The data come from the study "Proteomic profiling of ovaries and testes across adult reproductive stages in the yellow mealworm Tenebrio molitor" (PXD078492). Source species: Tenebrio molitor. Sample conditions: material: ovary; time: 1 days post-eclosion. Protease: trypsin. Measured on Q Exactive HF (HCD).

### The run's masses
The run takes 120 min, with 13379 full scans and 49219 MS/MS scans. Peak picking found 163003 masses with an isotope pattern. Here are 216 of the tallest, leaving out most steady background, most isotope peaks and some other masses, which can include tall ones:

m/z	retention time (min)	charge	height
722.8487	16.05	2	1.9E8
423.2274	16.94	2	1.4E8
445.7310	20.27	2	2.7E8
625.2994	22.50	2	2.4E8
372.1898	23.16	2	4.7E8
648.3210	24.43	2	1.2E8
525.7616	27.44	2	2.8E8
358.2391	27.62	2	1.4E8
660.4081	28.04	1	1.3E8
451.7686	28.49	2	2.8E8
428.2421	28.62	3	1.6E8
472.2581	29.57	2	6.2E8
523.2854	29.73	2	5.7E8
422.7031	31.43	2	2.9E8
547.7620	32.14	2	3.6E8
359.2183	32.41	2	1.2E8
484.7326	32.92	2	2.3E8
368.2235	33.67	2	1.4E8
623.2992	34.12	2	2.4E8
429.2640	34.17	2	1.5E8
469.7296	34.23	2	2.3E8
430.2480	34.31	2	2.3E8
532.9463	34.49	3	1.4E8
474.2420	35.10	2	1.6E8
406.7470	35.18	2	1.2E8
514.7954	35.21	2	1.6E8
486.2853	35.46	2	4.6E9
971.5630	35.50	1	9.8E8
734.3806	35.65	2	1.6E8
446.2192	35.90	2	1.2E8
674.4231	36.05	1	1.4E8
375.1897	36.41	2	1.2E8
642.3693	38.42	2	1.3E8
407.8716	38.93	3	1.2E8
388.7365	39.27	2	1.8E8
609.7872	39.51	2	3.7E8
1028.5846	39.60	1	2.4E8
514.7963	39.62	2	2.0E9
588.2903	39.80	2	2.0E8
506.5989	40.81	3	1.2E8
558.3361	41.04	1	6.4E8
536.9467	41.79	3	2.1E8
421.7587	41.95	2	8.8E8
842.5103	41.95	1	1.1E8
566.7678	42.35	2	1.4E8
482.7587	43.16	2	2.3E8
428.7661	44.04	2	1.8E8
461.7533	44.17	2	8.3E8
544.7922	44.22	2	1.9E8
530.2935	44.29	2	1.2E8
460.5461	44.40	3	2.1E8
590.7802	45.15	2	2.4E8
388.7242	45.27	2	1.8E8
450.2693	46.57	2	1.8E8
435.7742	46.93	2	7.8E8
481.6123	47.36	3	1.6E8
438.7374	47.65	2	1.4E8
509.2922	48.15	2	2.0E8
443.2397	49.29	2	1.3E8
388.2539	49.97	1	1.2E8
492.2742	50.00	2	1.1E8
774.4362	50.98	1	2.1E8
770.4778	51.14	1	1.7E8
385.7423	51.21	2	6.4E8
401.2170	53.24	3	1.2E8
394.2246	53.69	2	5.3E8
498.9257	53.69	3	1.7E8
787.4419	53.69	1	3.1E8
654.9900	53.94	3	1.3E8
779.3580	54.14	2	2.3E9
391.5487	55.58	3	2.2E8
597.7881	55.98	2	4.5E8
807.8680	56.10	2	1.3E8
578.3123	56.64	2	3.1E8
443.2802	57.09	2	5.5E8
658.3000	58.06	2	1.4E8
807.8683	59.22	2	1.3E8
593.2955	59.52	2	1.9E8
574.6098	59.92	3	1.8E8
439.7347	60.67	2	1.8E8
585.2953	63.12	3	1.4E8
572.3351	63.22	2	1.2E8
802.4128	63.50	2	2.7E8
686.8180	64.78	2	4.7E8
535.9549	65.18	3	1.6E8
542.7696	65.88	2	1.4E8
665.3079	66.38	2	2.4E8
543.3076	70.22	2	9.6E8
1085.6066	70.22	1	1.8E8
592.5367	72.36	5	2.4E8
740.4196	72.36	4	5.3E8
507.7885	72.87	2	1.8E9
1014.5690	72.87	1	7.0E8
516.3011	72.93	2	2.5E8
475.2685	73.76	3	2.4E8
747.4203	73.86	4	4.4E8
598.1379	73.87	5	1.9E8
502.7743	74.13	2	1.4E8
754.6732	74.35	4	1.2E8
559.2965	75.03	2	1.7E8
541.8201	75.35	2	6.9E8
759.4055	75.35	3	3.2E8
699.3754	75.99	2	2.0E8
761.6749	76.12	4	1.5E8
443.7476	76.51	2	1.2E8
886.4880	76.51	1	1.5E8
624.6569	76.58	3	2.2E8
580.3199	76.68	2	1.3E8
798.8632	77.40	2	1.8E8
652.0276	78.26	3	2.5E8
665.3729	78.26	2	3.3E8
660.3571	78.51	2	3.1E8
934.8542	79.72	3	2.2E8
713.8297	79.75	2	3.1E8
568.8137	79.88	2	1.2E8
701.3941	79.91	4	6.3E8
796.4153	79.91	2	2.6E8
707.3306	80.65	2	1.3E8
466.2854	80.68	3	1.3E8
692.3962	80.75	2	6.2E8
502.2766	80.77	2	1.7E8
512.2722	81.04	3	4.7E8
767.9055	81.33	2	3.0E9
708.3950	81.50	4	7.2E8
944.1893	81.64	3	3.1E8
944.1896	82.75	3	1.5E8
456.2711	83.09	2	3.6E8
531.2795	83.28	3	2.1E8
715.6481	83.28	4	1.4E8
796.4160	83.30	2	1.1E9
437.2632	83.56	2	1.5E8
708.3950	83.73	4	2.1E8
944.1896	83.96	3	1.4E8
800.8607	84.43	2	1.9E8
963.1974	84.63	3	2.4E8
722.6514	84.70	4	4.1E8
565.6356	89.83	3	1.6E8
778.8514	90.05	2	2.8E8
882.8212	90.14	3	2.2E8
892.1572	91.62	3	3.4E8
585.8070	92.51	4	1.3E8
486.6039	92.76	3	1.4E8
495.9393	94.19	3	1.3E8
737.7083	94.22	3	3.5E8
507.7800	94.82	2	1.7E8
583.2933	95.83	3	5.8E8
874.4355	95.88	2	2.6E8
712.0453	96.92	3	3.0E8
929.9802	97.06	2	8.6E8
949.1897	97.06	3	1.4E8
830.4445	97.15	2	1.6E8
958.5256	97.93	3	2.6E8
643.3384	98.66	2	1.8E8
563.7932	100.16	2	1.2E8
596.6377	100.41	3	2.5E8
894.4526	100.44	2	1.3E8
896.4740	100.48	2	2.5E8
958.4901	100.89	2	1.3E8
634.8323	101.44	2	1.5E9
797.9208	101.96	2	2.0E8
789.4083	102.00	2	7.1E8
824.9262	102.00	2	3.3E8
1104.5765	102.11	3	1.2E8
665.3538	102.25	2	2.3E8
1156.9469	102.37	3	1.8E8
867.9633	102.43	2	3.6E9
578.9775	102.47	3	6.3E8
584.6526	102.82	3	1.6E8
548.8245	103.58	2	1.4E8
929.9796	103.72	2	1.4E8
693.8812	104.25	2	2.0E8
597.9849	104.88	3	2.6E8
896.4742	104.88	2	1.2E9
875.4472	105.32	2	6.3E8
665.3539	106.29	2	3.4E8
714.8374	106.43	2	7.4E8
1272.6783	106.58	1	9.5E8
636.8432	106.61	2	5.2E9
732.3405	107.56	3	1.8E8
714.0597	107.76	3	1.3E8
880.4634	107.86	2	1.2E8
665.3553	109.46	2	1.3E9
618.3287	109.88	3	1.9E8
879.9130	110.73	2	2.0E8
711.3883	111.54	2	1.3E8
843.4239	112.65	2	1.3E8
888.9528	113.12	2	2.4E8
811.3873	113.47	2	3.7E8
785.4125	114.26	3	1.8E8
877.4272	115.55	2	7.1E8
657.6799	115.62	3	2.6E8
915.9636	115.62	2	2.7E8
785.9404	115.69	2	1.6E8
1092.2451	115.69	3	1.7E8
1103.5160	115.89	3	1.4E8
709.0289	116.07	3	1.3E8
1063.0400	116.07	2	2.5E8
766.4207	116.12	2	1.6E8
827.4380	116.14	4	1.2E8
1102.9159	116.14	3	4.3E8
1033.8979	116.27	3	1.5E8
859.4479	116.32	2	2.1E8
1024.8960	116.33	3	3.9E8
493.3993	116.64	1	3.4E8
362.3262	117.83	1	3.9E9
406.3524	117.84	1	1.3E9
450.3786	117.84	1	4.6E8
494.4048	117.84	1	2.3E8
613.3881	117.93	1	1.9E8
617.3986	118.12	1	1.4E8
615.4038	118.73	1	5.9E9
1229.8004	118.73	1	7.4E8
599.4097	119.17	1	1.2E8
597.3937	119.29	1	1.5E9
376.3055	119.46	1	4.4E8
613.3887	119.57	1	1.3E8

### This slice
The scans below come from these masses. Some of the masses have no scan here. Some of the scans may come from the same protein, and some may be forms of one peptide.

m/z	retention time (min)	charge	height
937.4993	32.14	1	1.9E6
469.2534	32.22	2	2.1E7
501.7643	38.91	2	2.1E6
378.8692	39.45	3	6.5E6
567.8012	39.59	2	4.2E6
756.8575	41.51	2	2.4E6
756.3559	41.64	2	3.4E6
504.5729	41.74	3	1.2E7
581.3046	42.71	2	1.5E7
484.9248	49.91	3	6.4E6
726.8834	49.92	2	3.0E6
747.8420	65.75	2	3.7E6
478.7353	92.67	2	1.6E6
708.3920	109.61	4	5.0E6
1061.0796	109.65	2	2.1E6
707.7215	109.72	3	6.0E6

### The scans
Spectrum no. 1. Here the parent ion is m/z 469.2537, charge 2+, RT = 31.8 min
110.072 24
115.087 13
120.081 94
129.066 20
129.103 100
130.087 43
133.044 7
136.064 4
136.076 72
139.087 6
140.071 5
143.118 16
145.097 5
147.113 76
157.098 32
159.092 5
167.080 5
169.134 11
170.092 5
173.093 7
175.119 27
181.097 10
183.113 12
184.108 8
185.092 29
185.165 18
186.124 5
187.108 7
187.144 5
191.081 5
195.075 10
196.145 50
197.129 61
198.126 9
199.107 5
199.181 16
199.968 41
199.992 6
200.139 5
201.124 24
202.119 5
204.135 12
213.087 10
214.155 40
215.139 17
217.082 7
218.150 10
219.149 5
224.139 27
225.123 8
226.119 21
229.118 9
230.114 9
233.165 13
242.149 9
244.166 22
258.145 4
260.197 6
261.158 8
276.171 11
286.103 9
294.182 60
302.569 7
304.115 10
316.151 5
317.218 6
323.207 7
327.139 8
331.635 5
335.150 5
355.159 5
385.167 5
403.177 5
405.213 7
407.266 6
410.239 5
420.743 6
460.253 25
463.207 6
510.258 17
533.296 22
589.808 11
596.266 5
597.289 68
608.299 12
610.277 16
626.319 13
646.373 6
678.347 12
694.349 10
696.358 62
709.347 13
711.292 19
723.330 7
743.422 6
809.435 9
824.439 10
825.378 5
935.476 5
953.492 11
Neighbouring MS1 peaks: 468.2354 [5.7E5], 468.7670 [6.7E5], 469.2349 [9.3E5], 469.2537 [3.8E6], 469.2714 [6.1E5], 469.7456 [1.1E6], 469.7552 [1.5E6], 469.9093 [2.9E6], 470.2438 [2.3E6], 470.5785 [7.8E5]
Hits:
- QIVSSEFK	confident, 99%
Annotation: immonium F at 120.081 | y1-H2O at 129.103 | y1-NH3 at 130.087 | y1 at 147.113 | a2 at 214.155 | b2-H2O at 224.139 | b2-NH3 at 225.123 | b2 at 242.149 | y2-H2O at 276.171 | int. SSE-H2O at 286.103 | y2 at 294.182 | int. SSE at 304.115 | b3-H2O at 323.207 | y3-H2O at 405.213 | b4-H2O at 410.239 | precursor-H2O²⁺ at 460.253 | y4 at 510.258 | y5 at 597.289 | b6-H2O at 626.319 | y6-H2O at 678.347 | y6 at 696.358 | y7 at 809.435

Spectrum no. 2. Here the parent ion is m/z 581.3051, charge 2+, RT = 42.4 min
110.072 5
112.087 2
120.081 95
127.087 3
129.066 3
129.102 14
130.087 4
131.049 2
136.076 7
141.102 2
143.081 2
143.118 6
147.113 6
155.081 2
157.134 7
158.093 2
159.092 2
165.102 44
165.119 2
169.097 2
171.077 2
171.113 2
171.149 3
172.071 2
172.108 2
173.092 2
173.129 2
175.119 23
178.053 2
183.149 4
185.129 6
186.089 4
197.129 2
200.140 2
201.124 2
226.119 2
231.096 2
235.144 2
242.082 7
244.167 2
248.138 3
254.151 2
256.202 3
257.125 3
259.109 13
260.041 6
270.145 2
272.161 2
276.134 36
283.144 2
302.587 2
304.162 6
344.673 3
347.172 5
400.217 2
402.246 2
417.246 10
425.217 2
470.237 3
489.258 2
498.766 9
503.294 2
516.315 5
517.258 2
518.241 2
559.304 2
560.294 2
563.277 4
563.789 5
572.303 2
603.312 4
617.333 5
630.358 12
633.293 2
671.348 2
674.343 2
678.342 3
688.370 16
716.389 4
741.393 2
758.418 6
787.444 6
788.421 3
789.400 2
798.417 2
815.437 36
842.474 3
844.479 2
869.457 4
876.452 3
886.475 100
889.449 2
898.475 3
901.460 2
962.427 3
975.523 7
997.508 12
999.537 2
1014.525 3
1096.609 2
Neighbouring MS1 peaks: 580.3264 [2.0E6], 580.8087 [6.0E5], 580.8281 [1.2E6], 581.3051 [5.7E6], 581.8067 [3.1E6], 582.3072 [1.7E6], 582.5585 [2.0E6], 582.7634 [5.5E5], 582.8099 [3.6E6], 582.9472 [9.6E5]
Hits:
- FQAGQNVIER	confident, 99%
Annotation: immonium R-NH3 at 112.087 | immonium F at 120.081 | int. AG at 129.066 | y1-NH3 at 158.093 | y1 at 175.119 | int. GQ at 186.089 | a2 at 248.138 | int. QAG at 257.125 | b2-NH3 at 259.109 | b2 at 276.134 | y2 at 304.162 | b3 at 347.172 | y3-NH3 at 400.217 | y3 at 417.246 | y9-H2O²⁺ at 498.766 | y4 at 516.315 | precursor-H2O²⁺ at 572.303 | y5 at 630.358 | y6-NH3 at 741.393 | y6 at 758.418 | y7-NH3 at 798.417 | y7 at 815.437 | y8 at 886.475 | y9-NH3 at 997.508 | y9 at 1014.525

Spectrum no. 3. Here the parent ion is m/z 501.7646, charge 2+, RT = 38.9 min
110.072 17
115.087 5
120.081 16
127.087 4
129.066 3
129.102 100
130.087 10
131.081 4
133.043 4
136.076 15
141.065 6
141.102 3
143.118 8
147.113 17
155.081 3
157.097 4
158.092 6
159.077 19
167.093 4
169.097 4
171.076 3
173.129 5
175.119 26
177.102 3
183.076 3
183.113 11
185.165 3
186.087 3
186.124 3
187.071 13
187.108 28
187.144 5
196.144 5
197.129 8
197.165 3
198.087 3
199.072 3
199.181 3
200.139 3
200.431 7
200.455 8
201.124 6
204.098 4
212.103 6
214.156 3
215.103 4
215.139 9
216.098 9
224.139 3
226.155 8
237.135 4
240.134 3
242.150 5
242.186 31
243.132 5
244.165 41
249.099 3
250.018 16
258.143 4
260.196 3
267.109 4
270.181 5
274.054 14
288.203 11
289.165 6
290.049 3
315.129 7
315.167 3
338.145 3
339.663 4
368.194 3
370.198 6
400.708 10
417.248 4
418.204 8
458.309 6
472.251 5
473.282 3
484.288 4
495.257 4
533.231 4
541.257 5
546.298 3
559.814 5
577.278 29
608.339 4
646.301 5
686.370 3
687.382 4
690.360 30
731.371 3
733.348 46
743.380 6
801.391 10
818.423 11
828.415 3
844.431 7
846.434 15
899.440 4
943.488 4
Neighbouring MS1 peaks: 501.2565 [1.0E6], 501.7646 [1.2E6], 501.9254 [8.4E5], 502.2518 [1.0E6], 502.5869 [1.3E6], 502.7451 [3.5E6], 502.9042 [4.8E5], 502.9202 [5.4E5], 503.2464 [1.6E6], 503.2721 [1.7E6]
Hits:
- [Carbamidomethyl]-VLSIDENR	fairly confident, 90%
Annotation: a1 at 129.102 | b1 at 157.097 | y1-NH3 at 158.092 | y1 at 175.119 | a2 at 242.186 | b2 at 270.181 | y2 at 289.165 | y3 at 418.204 | y4 at 533.231 | y6 at 733.348 | b7 at 828.415 | y7 at 846.434

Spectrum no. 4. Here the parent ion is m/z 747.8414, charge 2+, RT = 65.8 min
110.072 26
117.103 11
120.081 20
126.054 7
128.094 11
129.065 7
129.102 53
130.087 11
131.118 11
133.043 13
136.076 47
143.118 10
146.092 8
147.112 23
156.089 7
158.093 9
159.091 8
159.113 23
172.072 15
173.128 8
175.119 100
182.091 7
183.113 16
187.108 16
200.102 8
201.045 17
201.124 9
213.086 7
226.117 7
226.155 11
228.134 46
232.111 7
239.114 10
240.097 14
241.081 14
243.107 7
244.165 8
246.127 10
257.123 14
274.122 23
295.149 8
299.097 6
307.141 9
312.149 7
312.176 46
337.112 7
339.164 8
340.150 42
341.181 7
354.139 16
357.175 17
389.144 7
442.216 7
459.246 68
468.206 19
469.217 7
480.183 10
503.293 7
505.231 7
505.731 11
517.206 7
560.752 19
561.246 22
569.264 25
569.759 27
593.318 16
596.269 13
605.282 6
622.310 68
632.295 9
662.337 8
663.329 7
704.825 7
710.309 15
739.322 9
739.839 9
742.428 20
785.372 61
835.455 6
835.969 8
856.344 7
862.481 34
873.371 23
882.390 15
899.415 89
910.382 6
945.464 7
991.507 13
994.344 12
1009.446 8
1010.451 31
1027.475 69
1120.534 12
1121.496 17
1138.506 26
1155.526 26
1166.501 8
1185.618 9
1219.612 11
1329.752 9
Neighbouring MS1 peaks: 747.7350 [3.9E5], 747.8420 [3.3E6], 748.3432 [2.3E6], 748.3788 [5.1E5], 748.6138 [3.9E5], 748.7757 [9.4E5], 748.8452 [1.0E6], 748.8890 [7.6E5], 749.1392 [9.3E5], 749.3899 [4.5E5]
Hits:
- [Gln->pyro-Glu]-QEVQQNYYFHR	confident, 99%
Annotation: immonium H at 110.072 | immonium F at 120.081 | immonium Y at 136.076 | y1-NH3 at 158.093 | y1 at 175.119 | a2 at 213.086 | int. VQ at 228.134 | b2 at 241.081 | int. QN at 243.107 | int. QQ at 257.123 | y2-NH3 at 295.149 | y2 at 312.176 | int. EVQ-H2O at 339.164 | b3 at 340.150 | int. EVQ at 357.175 | y3-NH3 at 442.216 | y3 at 459.246 | b4 at 468.206 | y7-NH3²⁺ at 505.731 | y8-NH3²⁺ at 569.759 | b5 at 596.269 | y4-NH3 at 605.282 | y4 at 622.310 | b6 at 710.309 | precursor-NH3²⁺ at 739.322 | y5 at 785.372 | b7-NH3 at 856.344 | b7 at 873.371 | y6-NH3 at 882.390 | y6 at 899.415 | y7-NH3 at 1010.451 | y7 at 1027.475 | y8-NH3 at 1138.506 | y8 at 1155.526

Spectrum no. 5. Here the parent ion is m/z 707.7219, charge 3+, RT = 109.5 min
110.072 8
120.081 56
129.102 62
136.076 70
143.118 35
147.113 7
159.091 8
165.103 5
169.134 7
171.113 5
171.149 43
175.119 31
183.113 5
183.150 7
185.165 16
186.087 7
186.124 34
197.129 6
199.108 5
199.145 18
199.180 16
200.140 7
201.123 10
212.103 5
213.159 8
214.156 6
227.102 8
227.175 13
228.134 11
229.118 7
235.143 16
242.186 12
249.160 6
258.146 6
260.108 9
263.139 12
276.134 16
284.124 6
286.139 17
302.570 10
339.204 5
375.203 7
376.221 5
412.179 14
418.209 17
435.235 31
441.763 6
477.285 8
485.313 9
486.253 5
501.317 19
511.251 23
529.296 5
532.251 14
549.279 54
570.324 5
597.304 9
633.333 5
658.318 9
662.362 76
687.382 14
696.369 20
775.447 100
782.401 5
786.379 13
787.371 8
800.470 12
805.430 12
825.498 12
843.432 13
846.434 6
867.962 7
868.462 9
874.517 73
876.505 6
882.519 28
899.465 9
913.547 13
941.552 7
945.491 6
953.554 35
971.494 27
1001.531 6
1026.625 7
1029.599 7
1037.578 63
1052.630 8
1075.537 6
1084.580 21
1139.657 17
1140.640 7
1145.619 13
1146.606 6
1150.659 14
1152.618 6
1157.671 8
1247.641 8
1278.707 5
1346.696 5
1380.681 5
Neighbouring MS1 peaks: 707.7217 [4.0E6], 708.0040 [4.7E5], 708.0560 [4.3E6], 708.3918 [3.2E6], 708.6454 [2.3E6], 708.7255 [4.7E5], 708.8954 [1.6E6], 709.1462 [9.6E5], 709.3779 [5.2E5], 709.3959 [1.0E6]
Hits:
- GKPEGQVFQIYVIINPYR	confident, 99%
Annotation: immonium F at 120.081 | immonium Y at 136.076 | y1 at 175.119 | int. VI-CO at 185.165 | int. GQ at 186.087 | b2 at 186.124 | int. PE-CO at 199.108 | int. II-CO at 199.180 | int. QV-CO at 200.140 | int. NP at 212.103 | int. VI at 213.159 | int. PE at 227.102 | int. II at 227.175 | int. QV at 228.134 | int. YV-CO at 235.143 | int. YV at 263.139 | int. FQ at 276.134 | int. PEG at 284.124 | int. QVF at 375.203 | int. IYV at 376.221 | y3-NH3 at 418.209 | y3 at 435.235 | b9²⁺ at 486.253 | int. PEGQV at 511.251 | y4-NH3 at 532.251 | y4 at 549.279 | b6 at 597.304 | int. PEGQVF at 658.318 | y5 at 662.362 | b7 at 696.369 | y6 at 775.447 | b8 at 843.432 | y7 at 874.517 | b9 at 971.494 | y8 at 1037.578 | b10 at 1084.580 | y9 at 1150.659 | b11 at 1247.641

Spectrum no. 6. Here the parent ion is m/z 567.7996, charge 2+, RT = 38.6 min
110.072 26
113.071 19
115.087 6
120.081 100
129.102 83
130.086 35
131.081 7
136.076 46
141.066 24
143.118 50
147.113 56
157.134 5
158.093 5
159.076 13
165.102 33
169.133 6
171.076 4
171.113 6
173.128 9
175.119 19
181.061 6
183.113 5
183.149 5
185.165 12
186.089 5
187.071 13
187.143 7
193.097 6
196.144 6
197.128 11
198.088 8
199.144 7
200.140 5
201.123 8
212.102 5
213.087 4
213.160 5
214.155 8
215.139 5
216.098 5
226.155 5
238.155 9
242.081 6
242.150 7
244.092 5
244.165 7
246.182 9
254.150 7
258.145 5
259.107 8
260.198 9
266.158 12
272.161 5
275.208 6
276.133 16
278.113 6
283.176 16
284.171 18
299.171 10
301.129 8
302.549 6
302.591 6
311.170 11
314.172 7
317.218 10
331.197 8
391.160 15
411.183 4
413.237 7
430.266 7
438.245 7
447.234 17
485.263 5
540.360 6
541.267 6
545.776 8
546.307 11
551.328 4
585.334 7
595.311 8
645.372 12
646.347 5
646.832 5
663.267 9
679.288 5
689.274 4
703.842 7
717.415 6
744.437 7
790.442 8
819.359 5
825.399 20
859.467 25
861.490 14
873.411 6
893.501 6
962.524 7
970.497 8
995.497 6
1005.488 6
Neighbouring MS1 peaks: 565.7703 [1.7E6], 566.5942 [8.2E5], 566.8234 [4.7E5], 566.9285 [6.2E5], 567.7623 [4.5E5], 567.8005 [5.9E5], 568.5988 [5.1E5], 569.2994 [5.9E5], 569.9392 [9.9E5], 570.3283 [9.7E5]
Hits:
- FQDVVVYHK	confident, 99%
Annotation: immonium H at 110.072 | immonium F at 120.081 | y1-H2O at 129.102 | y1-NH3 at 130.086 | immonium Y at 136.076 | y1 at 147.113 | b2-NH3 at 259.107 | b2 at 276.133 | y2 at 284.171 | int. DVV at 314.172 | b3 at 391.160 | int. DVVV at 413.237 | y3 at 447.234 | y8-H2O²⁺ at 485.263 | y4 at 546.307 | y5 at 645.372 | y6 at 744.437 | y7 at 859.467

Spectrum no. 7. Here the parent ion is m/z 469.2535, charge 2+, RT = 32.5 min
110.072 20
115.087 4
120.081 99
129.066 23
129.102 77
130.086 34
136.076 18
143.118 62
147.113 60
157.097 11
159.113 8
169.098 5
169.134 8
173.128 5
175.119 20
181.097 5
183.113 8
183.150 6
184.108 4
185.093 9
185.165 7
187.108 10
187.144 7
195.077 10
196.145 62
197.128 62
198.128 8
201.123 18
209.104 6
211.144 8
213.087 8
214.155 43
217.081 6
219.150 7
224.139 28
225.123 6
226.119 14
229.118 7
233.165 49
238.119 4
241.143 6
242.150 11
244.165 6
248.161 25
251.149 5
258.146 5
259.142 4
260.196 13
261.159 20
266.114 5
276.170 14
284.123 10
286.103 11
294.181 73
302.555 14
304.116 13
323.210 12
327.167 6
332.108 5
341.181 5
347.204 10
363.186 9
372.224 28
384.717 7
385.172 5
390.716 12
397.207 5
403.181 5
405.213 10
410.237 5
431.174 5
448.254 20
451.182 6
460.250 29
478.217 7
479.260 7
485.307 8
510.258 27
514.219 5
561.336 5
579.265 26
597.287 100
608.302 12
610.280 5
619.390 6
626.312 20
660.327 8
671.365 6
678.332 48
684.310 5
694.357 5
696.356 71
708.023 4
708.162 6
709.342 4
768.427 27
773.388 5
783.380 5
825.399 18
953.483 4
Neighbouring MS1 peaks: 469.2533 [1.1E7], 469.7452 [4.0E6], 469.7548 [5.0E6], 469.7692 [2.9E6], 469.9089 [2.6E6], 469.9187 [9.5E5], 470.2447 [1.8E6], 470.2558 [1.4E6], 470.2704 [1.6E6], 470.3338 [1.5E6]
The same precursor as scan 1. Shared peaks include scan 1's b2, y1, y2, y4, y5 and y6.
Hits:
- QIVSSEFK	confident, 98%
Annotation: immonium F at 120.081 | y1-H2O at 129.102 | y1-NH3 at 130.086 | y1 at 147.113 | a2 at 214.155 | b2-H2O at 224.139 | b2-NH3 at 225.123 | b2 at 242.150 | y2-H2O at 276.170 | int. SSE-H2O at 286.103 | y2 at 294.181 | int. SSE at 304.116 | b3-H2O at 323.210 | int. VSSE at 403.181 | y3-H2O at 405.213 | b4-H2O at 410.237 | int. SSEF at 451.182 | precursor-H2O²⁺ at 460.250 | y4 at 510.258 | y5 at 597.287 | b6-H2O at 626.312 | y6 at 696.356 | b7-H2O at 773.388

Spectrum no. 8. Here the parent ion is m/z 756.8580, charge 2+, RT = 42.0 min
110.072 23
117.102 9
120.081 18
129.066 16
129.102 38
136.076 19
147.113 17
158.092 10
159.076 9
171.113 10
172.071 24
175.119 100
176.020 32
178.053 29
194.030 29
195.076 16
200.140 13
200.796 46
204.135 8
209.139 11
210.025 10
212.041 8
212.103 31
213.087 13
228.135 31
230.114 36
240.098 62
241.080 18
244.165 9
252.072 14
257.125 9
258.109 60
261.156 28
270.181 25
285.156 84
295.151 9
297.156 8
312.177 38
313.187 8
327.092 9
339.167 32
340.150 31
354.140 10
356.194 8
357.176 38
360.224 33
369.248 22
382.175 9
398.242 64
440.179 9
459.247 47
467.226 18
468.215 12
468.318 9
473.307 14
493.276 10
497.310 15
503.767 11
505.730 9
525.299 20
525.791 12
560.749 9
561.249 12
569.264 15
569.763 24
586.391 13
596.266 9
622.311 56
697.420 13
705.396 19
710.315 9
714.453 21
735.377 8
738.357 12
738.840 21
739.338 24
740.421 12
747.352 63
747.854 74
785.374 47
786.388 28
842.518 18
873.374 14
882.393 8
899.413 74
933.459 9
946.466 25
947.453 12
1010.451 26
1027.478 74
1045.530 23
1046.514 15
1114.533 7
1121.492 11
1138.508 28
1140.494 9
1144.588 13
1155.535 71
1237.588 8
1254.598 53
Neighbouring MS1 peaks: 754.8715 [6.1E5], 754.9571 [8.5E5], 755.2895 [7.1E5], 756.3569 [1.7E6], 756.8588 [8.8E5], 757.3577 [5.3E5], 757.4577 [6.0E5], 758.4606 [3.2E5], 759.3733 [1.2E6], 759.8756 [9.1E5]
Hits:
- QEVQQNYYFHR selected as M+1	confident, 99%
Annotation: immonium H at 110.072 | immonium F at 120.081 | immonium Y at 136.076 | y1-NH3 at 158.092 | y1 at 175.119 | int. VQ-CO at 200.140 | int. VQ at 228.135 | a2 at 230.114 | b2-H2O at 240.098 | b2-NH3 at 241.080 | int. QQ at 257.125 | b2 at 258.109 | y2-NH3 at 295.151 | y2 at 312.177 | b3-H2O at 339.167 | b3-NH3 at 340.150 | int. VQQ at 356.194 | b3 at 357.176 | y3 at 459.247 | b4-H2O at 467.226 | b4-NH3 at 468.215 | y7-NH3²⁺ at 505.730 | y8-NH3²⁺ at 569.763 | b5-NH3 at 596.266 | y4 at 622.311 | b6-NH3 at 710.315 | precursor-H2O²⁺ at 747.352 | precursor-H2O²⁺ M+1 at 747.854 | y5 at 785.374 | b7-NH3 at 873.374 | y6-NH3 at 882.393 | y6 at 899.413 | y7-NH3 at 1010.451 | y7 at 1027.478 | y8-NH3 at 1138.508 | y8 at 1155.535 | y9 at 1254.598

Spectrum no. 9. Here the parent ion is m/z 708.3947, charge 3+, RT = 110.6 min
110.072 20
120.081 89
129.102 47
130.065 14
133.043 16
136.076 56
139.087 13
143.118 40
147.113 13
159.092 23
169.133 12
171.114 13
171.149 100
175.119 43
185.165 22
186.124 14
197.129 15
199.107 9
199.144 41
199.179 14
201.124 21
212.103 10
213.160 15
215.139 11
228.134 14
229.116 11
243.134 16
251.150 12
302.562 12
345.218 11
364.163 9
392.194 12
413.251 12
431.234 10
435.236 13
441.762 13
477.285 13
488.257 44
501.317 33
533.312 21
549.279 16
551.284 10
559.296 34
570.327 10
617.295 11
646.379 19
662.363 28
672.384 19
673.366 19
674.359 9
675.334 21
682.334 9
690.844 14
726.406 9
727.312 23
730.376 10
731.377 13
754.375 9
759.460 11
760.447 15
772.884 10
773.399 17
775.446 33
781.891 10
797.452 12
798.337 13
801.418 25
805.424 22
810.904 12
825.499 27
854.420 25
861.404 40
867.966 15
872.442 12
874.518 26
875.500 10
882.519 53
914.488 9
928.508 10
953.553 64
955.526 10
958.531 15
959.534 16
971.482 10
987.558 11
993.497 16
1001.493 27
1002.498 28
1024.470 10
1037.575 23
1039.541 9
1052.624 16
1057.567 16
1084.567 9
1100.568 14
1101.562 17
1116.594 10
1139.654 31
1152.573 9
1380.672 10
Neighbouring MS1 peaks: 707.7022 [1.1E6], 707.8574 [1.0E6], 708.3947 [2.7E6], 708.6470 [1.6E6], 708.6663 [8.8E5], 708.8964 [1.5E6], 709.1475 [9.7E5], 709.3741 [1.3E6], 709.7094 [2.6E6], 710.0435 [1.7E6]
Hits:
- GKPEGQVFQIYVIINPYR selected as M+2	fairly confident, 90%
Annotation: immonium F at 120.081 | immonium Y at 136.076 | y1 at 175.119 | b2 at 186.124 | y3 at 435.236 | y4 at 549.279 | y5 at 662.363 | y6 at 775.446 | y7 at 874.518 | y8 at 1037.575 | b10 at 1084.567

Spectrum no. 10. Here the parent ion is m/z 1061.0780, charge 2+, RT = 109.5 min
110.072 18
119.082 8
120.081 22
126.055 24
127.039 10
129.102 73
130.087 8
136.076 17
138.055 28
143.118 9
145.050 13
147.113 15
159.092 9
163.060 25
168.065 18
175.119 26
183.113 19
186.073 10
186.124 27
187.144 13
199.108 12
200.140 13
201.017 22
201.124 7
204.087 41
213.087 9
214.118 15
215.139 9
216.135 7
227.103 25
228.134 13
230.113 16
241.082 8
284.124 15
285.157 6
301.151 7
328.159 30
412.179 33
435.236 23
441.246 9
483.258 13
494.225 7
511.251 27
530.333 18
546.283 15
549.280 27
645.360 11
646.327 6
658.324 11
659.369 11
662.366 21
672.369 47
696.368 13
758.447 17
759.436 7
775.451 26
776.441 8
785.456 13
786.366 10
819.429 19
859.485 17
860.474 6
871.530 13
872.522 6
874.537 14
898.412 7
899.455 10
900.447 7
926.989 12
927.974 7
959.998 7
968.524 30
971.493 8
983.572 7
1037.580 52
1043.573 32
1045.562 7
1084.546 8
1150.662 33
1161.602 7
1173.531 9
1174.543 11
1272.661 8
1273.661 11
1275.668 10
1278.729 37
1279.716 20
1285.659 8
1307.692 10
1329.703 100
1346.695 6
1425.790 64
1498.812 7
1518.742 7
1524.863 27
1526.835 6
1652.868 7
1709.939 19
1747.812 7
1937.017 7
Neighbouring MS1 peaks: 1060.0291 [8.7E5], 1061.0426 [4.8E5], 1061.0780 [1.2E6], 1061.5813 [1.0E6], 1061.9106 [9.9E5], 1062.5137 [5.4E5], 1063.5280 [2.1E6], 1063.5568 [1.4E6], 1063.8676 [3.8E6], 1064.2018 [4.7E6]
The same neutral mass as scan 5, in a different charge state and at about the same time. Recurring here: that scan's b9, y1, y3, y4, y5, y6, y8 and y9.
Hits:
- GKPEGQVFQIYVIINPYR	confident, 99%
Annotation: immonium F at 120.081 | immonium Y at 136.076 | y1 at 175.119 | b2 at 186.124 | int. PEG at 284.124 | int. GQV at 285.157 | y3 at 435.236 | int. PEGQV at 511.251 | y4 at 549.280 | int. PEGQVF at 658.324 | y5 at 662.366 | b7 at 696.368 | y6 at 775.451 | y16²⁺ at 968.524 | b9 at 971.493 | y8 at 1037.580 | y9 at 1150.662 | y10 at 1278.729 | y11 at 1425.790 | y12 at 1524.863 | y14 at 1709.939

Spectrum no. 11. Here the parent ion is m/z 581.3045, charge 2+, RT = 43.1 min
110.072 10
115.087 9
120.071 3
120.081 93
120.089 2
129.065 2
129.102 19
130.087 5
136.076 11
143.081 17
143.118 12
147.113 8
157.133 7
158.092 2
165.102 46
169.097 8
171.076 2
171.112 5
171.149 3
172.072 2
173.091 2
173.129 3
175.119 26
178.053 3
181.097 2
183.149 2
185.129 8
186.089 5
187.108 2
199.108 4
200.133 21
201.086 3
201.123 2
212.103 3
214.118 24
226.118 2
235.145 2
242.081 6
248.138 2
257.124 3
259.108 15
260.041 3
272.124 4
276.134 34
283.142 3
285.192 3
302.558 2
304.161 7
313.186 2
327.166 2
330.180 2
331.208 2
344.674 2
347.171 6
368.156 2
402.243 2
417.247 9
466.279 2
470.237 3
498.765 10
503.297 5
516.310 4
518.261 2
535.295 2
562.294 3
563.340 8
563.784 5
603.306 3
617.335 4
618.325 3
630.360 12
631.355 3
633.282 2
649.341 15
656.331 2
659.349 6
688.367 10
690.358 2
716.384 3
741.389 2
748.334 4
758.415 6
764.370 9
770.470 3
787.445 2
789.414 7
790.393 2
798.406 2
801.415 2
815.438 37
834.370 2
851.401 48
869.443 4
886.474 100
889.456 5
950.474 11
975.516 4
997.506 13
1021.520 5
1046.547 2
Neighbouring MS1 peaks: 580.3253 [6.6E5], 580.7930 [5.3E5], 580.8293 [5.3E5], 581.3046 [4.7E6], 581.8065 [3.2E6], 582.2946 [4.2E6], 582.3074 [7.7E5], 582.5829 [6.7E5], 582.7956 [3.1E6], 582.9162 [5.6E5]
The same precursor as scan 2. Recurring here: that scan's y1, y2, y3, y4, y5, y6, y7 and y8.
Hits:
- FQAGQNVIER	confident, 99%
Annotation: immonium F at 120.081 | int. AG at 129.065 | y1-NH3 at 158.092 | y1 at 175.119 | int. GQ at 186.089 | int. NV at 214.118 | a2 at 248.138 | int. QAG at 257.124 | b2-NH3 at 259.108 | b2 at 276.134 | y2 at 304.161 | b3 at 347.171 | y3 at 417.247 | y9-H2O²⁺ at 498.765 | y4 at 516.310 | y5 at 630.360 | y6-NH3 at 741.389 | y6 at 758.415 | y7-NH3 at 798.406 | y7 at 815.438 | y8-NH3 at 869.443 | y8 at 886.474 | y9-NH3 at 997.506

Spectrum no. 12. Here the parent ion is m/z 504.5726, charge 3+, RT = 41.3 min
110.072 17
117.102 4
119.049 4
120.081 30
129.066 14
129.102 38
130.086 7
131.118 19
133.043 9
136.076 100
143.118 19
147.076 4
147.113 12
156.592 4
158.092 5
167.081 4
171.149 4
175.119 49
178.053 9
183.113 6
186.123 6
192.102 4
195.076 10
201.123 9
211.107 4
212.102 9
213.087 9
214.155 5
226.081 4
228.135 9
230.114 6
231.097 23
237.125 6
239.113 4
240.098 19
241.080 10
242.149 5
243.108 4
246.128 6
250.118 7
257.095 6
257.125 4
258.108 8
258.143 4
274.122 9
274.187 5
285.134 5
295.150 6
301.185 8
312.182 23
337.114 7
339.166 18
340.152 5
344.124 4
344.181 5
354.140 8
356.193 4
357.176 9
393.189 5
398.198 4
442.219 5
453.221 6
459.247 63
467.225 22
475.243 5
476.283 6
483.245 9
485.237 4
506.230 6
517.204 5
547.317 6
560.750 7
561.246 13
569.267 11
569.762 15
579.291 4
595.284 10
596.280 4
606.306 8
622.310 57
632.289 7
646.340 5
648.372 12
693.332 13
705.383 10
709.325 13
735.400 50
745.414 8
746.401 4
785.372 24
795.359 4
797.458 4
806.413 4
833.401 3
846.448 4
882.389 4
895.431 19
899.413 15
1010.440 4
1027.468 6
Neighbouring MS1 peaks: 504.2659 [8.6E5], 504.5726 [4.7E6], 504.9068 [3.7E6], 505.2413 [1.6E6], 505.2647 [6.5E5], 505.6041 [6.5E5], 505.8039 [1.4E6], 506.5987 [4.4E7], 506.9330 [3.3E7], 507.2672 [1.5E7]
Relative to scan 4, the neutral mass is about 17.03 Da heavier. Shared peaks include that scan's y1, y2, y3, y4, y5, y6 and y7. Moved by the same mass: scan 4's b2 to 258.108, b3 to 357.176, b4 to 485.237.
Hits:
- QEVQQNYYFHR	confident, 99%
Annotation: immonium H at 110.072 | immonium F at 120.081 | immonium Y at 136.076 | y2²⁺ at 156.592 | y1-NH3 at 158.092 | y1 at 175.119 | int. VQ at 228.135 | a2 at 230.114 | b2-H2O at 240.098 | b2-NH3 at 241.080 | int. QN at 243.108 | int. QQ at 257.125 | b2 at 258.108 | int. FH at 285.134 | y2-NH3 at 295.150 | y2 at 312.182 | b3-H2O at 339.166 | b3-NH3 at 340.152 | int. VQQ at 356.193 | b3 at 357.176 | y5²⁺ at 393.189 | y3-NH3 at 442.219 | y3 at 459.247 | b4-H2O at 467.225 | b4 at 485.237 | y8-NH3²⁺ at 569.762 | b5-H2O at 595.284 | y4 at 622.310 | b6-H2O at 709.325 | y5 at 785.372 | y6-NH3 at 882.389 | y6 at 899.413 | y7-NH3 at 1010.440 | y7 at 1027.468

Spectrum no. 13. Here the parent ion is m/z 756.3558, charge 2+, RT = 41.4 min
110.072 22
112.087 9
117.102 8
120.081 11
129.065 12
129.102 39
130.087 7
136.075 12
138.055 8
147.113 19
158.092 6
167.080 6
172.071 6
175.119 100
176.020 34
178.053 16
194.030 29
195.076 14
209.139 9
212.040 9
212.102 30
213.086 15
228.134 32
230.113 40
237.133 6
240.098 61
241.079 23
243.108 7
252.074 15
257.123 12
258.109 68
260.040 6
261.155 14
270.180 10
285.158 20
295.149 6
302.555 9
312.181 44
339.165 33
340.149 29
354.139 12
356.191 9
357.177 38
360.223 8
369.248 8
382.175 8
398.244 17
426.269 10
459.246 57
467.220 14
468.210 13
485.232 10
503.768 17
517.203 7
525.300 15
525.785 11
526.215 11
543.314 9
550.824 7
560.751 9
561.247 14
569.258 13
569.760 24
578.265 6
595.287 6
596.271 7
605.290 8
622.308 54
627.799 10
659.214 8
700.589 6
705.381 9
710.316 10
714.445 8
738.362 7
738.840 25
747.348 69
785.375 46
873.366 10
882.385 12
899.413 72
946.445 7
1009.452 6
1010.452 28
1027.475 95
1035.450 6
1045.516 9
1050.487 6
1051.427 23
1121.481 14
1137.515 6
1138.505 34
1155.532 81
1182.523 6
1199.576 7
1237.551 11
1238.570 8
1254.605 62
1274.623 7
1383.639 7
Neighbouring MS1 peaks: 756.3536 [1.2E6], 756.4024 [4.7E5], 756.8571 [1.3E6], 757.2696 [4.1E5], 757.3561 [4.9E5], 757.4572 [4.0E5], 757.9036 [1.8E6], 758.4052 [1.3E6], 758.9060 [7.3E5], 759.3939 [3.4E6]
Same neutral mass as scan 12, in a different charge state and at about the same time. Shared peaks include that scan's b4, y1, y2, y3, y4, y5, y6 and y7.
Hits:
- QEVQQNYYFHR	confident, 99%
Annotation: immonium H at 110.072 | immonium R-NH3 at 112.087 | immonium F at 120.081 | immonium Y at 136.075 | y1-NH3 at 158.092 | y1 at 175.119 | int. VQ at 228.134 | a2 at 230.113 | b2-H2O at 240.098 | b2-NH3 at 241.079 | int. QN at 243.108 | int. QQ at 257.123 | b2 at 258.109 | y2-NH3 at 295.149 | y2 at 312.181 | b3-H2O at 339.165 | b3-NH3 at 340.149 | int. VQQ at 356.191 | b3 at 357.177 | y3 at 459.246 | b4-H2O at 467.220 | b4-NH3 at 468.210 | b4 at 485.232 | y8-NH3²⁺ at 569.760 | y8²⁺ at 578.265 | b5-H2O at 595.287 | b5-NH3 at 596.271 | y4-NH3 at 605.290 | y4 at 622.308 | y9²⁺ at 627.799 | b6-NH3 at 710.316 | precursor-H2O²⁺ at 747.348 | y5 at 785.375 | b7-NH3 at 873.366 | y6-NH3 at 882.385 | y6 at 899.413 | y7-NH3 at 1010.452 | y7 at 1027.475 | b8-H2O at 1035.450 | y8-NH3 at 1138.505 | y8 at 1155.532 | b9-H2O at 1182.523 | y9-NH3 at 1237.551 | y9 at 1254.605 | y10 at 1383.639

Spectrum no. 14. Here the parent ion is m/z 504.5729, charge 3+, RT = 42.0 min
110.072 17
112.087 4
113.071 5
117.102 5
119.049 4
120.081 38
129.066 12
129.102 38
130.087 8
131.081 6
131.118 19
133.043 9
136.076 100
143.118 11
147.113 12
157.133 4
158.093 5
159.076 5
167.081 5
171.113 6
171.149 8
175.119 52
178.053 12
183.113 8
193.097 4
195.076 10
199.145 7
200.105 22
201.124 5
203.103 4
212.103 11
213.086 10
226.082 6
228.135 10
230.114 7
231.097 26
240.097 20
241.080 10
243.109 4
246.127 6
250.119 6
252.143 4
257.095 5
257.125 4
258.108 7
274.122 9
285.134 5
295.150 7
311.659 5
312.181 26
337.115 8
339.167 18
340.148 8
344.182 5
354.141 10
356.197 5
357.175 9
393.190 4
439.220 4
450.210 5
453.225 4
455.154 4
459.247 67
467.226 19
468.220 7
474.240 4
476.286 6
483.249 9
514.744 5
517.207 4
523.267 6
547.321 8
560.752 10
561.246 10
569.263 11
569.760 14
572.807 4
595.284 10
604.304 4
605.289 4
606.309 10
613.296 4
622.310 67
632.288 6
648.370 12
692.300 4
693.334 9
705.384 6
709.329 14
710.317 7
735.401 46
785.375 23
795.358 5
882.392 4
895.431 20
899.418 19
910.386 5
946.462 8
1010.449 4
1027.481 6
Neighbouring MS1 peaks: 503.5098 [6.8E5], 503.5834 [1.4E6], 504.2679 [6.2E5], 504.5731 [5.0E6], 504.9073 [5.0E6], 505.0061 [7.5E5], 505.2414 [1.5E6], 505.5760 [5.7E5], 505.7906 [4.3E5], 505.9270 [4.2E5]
The same neutral mass as scan 13, at another charge. Shared peaks include scan 13's b3, y1, y2, y3, y4, y5, y6 and y7.
Hits:
- QEVQQNYYFHR	confident, 99%
Annotation: immonium H at 110.072 | immonium R-NH3 at 112.087 | immonium F at 120.081 | immonium Y at 136.076 | y1-NH3 at 158.093 | y1 at 175.119 | int. VQ at 228.135 | a2 at 230.114 | b2-H2O at 240.097 | b2-NH3 at 241.080 | int. QN at 243.109 | int. QQ at 257.125 | b2 at 258.108 | int. FH at 285.134 | y2-NH3 at 295.150 | y4²⁺ at 311.659 | y2 at 312.181 | b3-H2O at 339.167 | b3-NH3 at 340.148 | b3 at 357.175 | y5²⁺ at 393.190 | y6²⁺ at 450.210 | y3 at 459.247 | b4-H2O at 467.226 | y8-NH3²⁺ at 569.760 | b5-H2O at 595.284 | y4-H2O at 604.304 | y4-NH3 at 605.289 | b5 at 613.296 | y4 at 622.310 | b6-H2O at 709.329 | b6-NH3 at 710.317 | y5 at 785.375 | y6-NH3 at 882.392 | y6 at 899.418 | y7-NH3 at 1010.449 | y7 at 1027.481

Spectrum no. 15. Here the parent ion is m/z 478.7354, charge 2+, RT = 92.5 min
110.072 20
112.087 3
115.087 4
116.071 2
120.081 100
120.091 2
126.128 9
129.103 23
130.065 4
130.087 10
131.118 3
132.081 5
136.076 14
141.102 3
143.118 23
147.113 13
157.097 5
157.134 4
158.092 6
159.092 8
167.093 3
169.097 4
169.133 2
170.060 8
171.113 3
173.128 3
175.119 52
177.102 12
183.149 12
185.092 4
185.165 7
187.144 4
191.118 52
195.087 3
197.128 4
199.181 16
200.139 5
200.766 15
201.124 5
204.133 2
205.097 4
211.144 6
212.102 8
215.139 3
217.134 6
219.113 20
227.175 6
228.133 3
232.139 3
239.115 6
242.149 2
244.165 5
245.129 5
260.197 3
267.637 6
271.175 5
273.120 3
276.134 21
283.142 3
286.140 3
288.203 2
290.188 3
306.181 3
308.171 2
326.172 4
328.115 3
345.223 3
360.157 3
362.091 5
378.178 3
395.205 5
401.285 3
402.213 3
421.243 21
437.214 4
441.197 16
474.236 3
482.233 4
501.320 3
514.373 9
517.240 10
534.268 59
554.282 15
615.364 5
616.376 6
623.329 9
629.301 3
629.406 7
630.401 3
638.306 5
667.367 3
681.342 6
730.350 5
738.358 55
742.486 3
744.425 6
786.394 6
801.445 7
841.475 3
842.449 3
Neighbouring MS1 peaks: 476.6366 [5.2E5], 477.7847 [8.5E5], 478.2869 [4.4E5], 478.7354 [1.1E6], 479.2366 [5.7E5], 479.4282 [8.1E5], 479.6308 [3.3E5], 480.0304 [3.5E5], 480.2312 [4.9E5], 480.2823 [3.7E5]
Hits:
- AFGFPFDR	confident, 98%
Annotation: immonium R-NH3 at 112.087 | immonium F at 120.081 | y1-NH3 at 158.092 | y1 at 175.119 | int. FG-CO at 177.102 | a2 at 191.118 | int. FG at 205.097 | int. FP-CO at 217.134 | b2 at 219.113 | int. FP at 245.129 | y4²⁺ at 267.637 | y2-NH3 at 273.120 | b3 at 276.134 | int. PFD at 360.157 | y3 at 437.214 | y4-NH3 at 517.240 | y4 at 534.268 | y5 at 681.342 | y6 at 738.358

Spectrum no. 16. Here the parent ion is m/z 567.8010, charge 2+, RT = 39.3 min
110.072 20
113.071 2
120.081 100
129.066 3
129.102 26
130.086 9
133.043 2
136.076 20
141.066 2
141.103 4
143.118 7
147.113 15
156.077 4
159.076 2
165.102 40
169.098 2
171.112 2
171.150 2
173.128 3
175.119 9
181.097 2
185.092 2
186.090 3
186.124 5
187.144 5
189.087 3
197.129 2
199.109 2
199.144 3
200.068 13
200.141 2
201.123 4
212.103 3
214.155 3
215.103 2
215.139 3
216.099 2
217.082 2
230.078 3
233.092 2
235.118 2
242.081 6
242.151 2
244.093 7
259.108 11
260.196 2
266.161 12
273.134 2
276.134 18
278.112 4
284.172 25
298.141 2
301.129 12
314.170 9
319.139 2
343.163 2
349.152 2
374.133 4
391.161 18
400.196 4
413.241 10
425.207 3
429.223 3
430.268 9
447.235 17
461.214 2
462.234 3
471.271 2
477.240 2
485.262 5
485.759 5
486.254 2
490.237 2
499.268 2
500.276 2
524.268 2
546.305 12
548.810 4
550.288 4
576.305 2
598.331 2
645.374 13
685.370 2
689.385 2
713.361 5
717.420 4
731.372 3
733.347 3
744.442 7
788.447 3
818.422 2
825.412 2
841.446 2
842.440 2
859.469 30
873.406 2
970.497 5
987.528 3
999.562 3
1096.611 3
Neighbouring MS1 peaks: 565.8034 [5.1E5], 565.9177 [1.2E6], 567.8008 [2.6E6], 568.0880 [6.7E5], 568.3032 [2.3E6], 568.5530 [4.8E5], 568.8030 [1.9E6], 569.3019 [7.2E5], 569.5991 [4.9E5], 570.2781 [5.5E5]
Same precursor as scan 6. Shared peaks include that scan's b3, y1, y2, y3, y4, y5, y6 and y7.
Hits:
- FQDVVVYHK	confident, 99%
Annotation: immonium H at 110.072 | immonium F at 120.081 | y1-H2O at 129.102 | y1-NH3 at 130.086 | immonium Y at 136.076 | y1 at 147.113 | int. VV-CO at 171.150 | int. VV at 199.144 | int. DV at 215.103 | int. QD-CO at 216.099 | int. QD at 244.093 | b2-NH3 at 259.108 | y2-H2O at 266.161 | int. YH-CO at 273.134 | b2 at 276.134 | y2 at 284.172 | int. YH at 301.129 | int. DVV at 314.170 | int. QDV at 343.163 | b3-NH3 at 374.133 | b3 at 391.161 | int. VYH at 400.196 | int. DVVV at 413.241 | y3-H2O at 429.223 | y3 at 447.235 | a4 at 462.234 | y8-H2O²⁺ at 485.262 | y8-NH3²⁺ at 485.759 | b4 at 490.237 | int. VVYH at 499.268 | y4 at 546.305 | y5 at 645.374 | y6 at 744.442 | y7-NH3 at 842.440 | y7 at 859.469 | y8 at 987.528

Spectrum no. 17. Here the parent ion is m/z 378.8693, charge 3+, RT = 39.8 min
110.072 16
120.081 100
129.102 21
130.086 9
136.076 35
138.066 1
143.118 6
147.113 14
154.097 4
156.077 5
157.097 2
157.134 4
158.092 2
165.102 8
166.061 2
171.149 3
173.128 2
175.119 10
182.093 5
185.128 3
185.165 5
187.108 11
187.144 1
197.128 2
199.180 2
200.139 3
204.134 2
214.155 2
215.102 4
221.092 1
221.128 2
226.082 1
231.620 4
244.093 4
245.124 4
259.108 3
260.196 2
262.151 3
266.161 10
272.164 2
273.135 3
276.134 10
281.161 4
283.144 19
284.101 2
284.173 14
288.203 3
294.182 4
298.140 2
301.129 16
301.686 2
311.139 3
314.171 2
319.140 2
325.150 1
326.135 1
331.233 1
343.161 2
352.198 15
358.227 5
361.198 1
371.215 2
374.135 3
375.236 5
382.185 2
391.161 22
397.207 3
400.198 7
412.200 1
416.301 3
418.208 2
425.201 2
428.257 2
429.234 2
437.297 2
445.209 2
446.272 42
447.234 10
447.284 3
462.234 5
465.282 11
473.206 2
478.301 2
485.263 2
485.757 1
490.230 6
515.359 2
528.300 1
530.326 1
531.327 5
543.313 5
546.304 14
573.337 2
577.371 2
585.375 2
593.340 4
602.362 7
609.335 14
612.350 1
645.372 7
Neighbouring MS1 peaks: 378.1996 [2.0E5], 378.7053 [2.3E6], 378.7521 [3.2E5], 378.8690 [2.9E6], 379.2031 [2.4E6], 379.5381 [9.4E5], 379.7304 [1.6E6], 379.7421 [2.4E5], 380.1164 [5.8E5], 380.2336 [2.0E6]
Same neutral mass as scan 16, in a different charge state. Shared peaks include scan 16's b2, b3, b4, y1, y2, y3, y4 and y5.
Hits:
- FQDVVVYHK	confident, 99%
Annotation: immonium H at 110.072 | immonium F at 120.081 | y1-H2O at 129.102 | y1-NH3 at 130.086 | immonium Y at 136.076 | y1 at 147.113 | int. DV-CO at 187.108 | int. DV at 215.102 | int. QD at 244.093 | b2-NH3 at 259.108 | y2-H2O at 266.161 | int. YH-CO at 273.135 | b2 at 276.134 | y2 at 284.173 | int. YH at 301.129 | int. DVV at 314.171 | int. QDV at 343.161 | b3-NH3 at 374.135 | b3 at 391.161 | int. VYH at 400.198 | y3 at 447.234 | a4 at 462.234 | b4-NH3 at 473.206 | y8-H2O²⁺ at 485.263 | y8-NH3²⁺ at 485.757 | b4 at 490.230 | y4 at 546.304 | y5 at 645.372

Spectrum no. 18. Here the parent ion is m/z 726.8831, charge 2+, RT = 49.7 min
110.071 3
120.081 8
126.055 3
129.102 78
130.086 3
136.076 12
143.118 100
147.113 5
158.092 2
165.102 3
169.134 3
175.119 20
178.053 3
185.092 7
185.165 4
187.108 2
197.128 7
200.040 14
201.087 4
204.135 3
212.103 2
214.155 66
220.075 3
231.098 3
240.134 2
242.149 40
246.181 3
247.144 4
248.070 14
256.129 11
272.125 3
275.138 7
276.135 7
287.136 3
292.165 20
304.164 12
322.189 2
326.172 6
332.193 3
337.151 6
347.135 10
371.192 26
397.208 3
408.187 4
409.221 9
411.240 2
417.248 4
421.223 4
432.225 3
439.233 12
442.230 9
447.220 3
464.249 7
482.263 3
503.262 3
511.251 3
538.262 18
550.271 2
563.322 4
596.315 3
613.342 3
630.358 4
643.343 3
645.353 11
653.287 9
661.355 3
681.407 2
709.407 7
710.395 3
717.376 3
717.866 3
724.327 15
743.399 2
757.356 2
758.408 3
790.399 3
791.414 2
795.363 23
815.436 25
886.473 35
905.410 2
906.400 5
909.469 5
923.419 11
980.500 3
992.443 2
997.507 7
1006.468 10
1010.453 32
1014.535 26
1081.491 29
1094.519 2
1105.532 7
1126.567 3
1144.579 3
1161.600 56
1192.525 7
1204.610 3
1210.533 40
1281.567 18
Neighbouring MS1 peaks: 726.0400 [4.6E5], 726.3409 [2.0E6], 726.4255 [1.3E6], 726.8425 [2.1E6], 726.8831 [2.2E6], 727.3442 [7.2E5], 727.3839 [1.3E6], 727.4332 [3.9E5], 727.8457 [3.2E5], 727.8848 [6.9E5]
Against scan 2, the neutral mass is about 291.16 Da heavier. Shared peaks include scan 2's y1, y2, y3, y5, y6, y7, y8 and y9.
Hits:
- YKFQAGQNVIER	confident, 99%
Annotation: immonium F at 120.081 | immonium Y at 136.076 | y1-NH3 at 158.092 | y1 at 175.119 | b2-NH3 at 275.138 | y2-NH3 at 287.136 | b2 at 292.165 | y2 at 304.164 | a3 at 411.240 | y3 at 417.248 | b3-H2O at 421.223 | b3 at 439.233 | b4-NH3 at 550.271 | y5 at 630.358 | y11²⁺ at 645.353 | y6 at 758.408 | y7 at 815.436 | y8 at 886.473 | y9-NH3 at 997.507 | y9 at 1014.535 | y10-NH3 at 1144.579 | y10 at 1161.600

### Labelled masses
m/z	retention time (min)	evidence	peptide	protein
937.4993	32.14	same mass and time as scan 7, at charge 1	QIVSSEFK	Uncharacterized protein (A0A8J6HC23)
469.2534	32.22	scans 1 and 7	QIVSSEFK	Uncharacterized protein (A0A8J6HC23)
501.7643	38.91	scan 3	[Carbamidomethyl]-VLSIDENR	Uncharacterized protein (A0A8J6HC23)
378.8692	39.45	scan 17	FQDVVVYHK	Uncharacterized protein (A0A8J6HC23)
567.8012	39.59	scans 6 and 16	FQDVVVYHK	Uncharacterized protein (A0A8J6HC23)
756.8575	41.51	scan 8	QEVQQNYYFHR selected as M+1	Uncharacterized protein (A0A8J6HC23)
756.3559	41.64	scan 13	QEVQQNYYFHR	Uncharacterized protein (A0A8J6HC23)
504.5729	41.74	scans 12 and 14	QEVQQNYYFHR	Uncharacterized protein (A0A8J6HC23)
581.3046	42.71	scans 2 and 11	FQAGQNVIER	Uncharacterized protein (A0A8J6HC23)
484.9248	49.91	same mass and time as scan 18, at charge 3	YKFQAGQNVIER	Uncharacterized protein (A0A8J6HC23)
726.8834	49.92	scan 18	YKFQAGQNVIER	Uncharacterized protein (A0A8J6HC23)
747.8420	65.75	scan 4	[Gln->pyro-Glu]-QEVQQNYYFHR	Uncharacterized protein (A0A8J6HC23)
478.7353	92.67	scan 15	AFGFPFDR	Uncharacterized protein (A0A8J6HC23)
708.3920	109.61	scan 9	GKPEGQVFQIYVIINPYR selected as M+2	Uncharacterized protein (A0A8J6HC23)
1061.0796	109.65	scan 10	GKPEGQVFQIYVIINPYR	Uncharacterized protein (A0A8J6HC23)
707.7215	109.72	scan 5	GKPEGQVFQIYVIINPYR	Uncharacterized protein (A0A8J6HC23)

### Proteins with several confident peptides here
- Scans 1, 2, 3, 4, 5, 6, 7, 8, 9, 10, 11, 12, 13, 14, 15, 16, 17 and 18: 8 peptides of Uncharacterized protein (GEV33_011200, A0A8J6HC23). These scans cover residues 1263-1270, 1281-1292, 1344-1361, 1366-1376, 1388-1403 and 1409-1417 of its 1431 residues.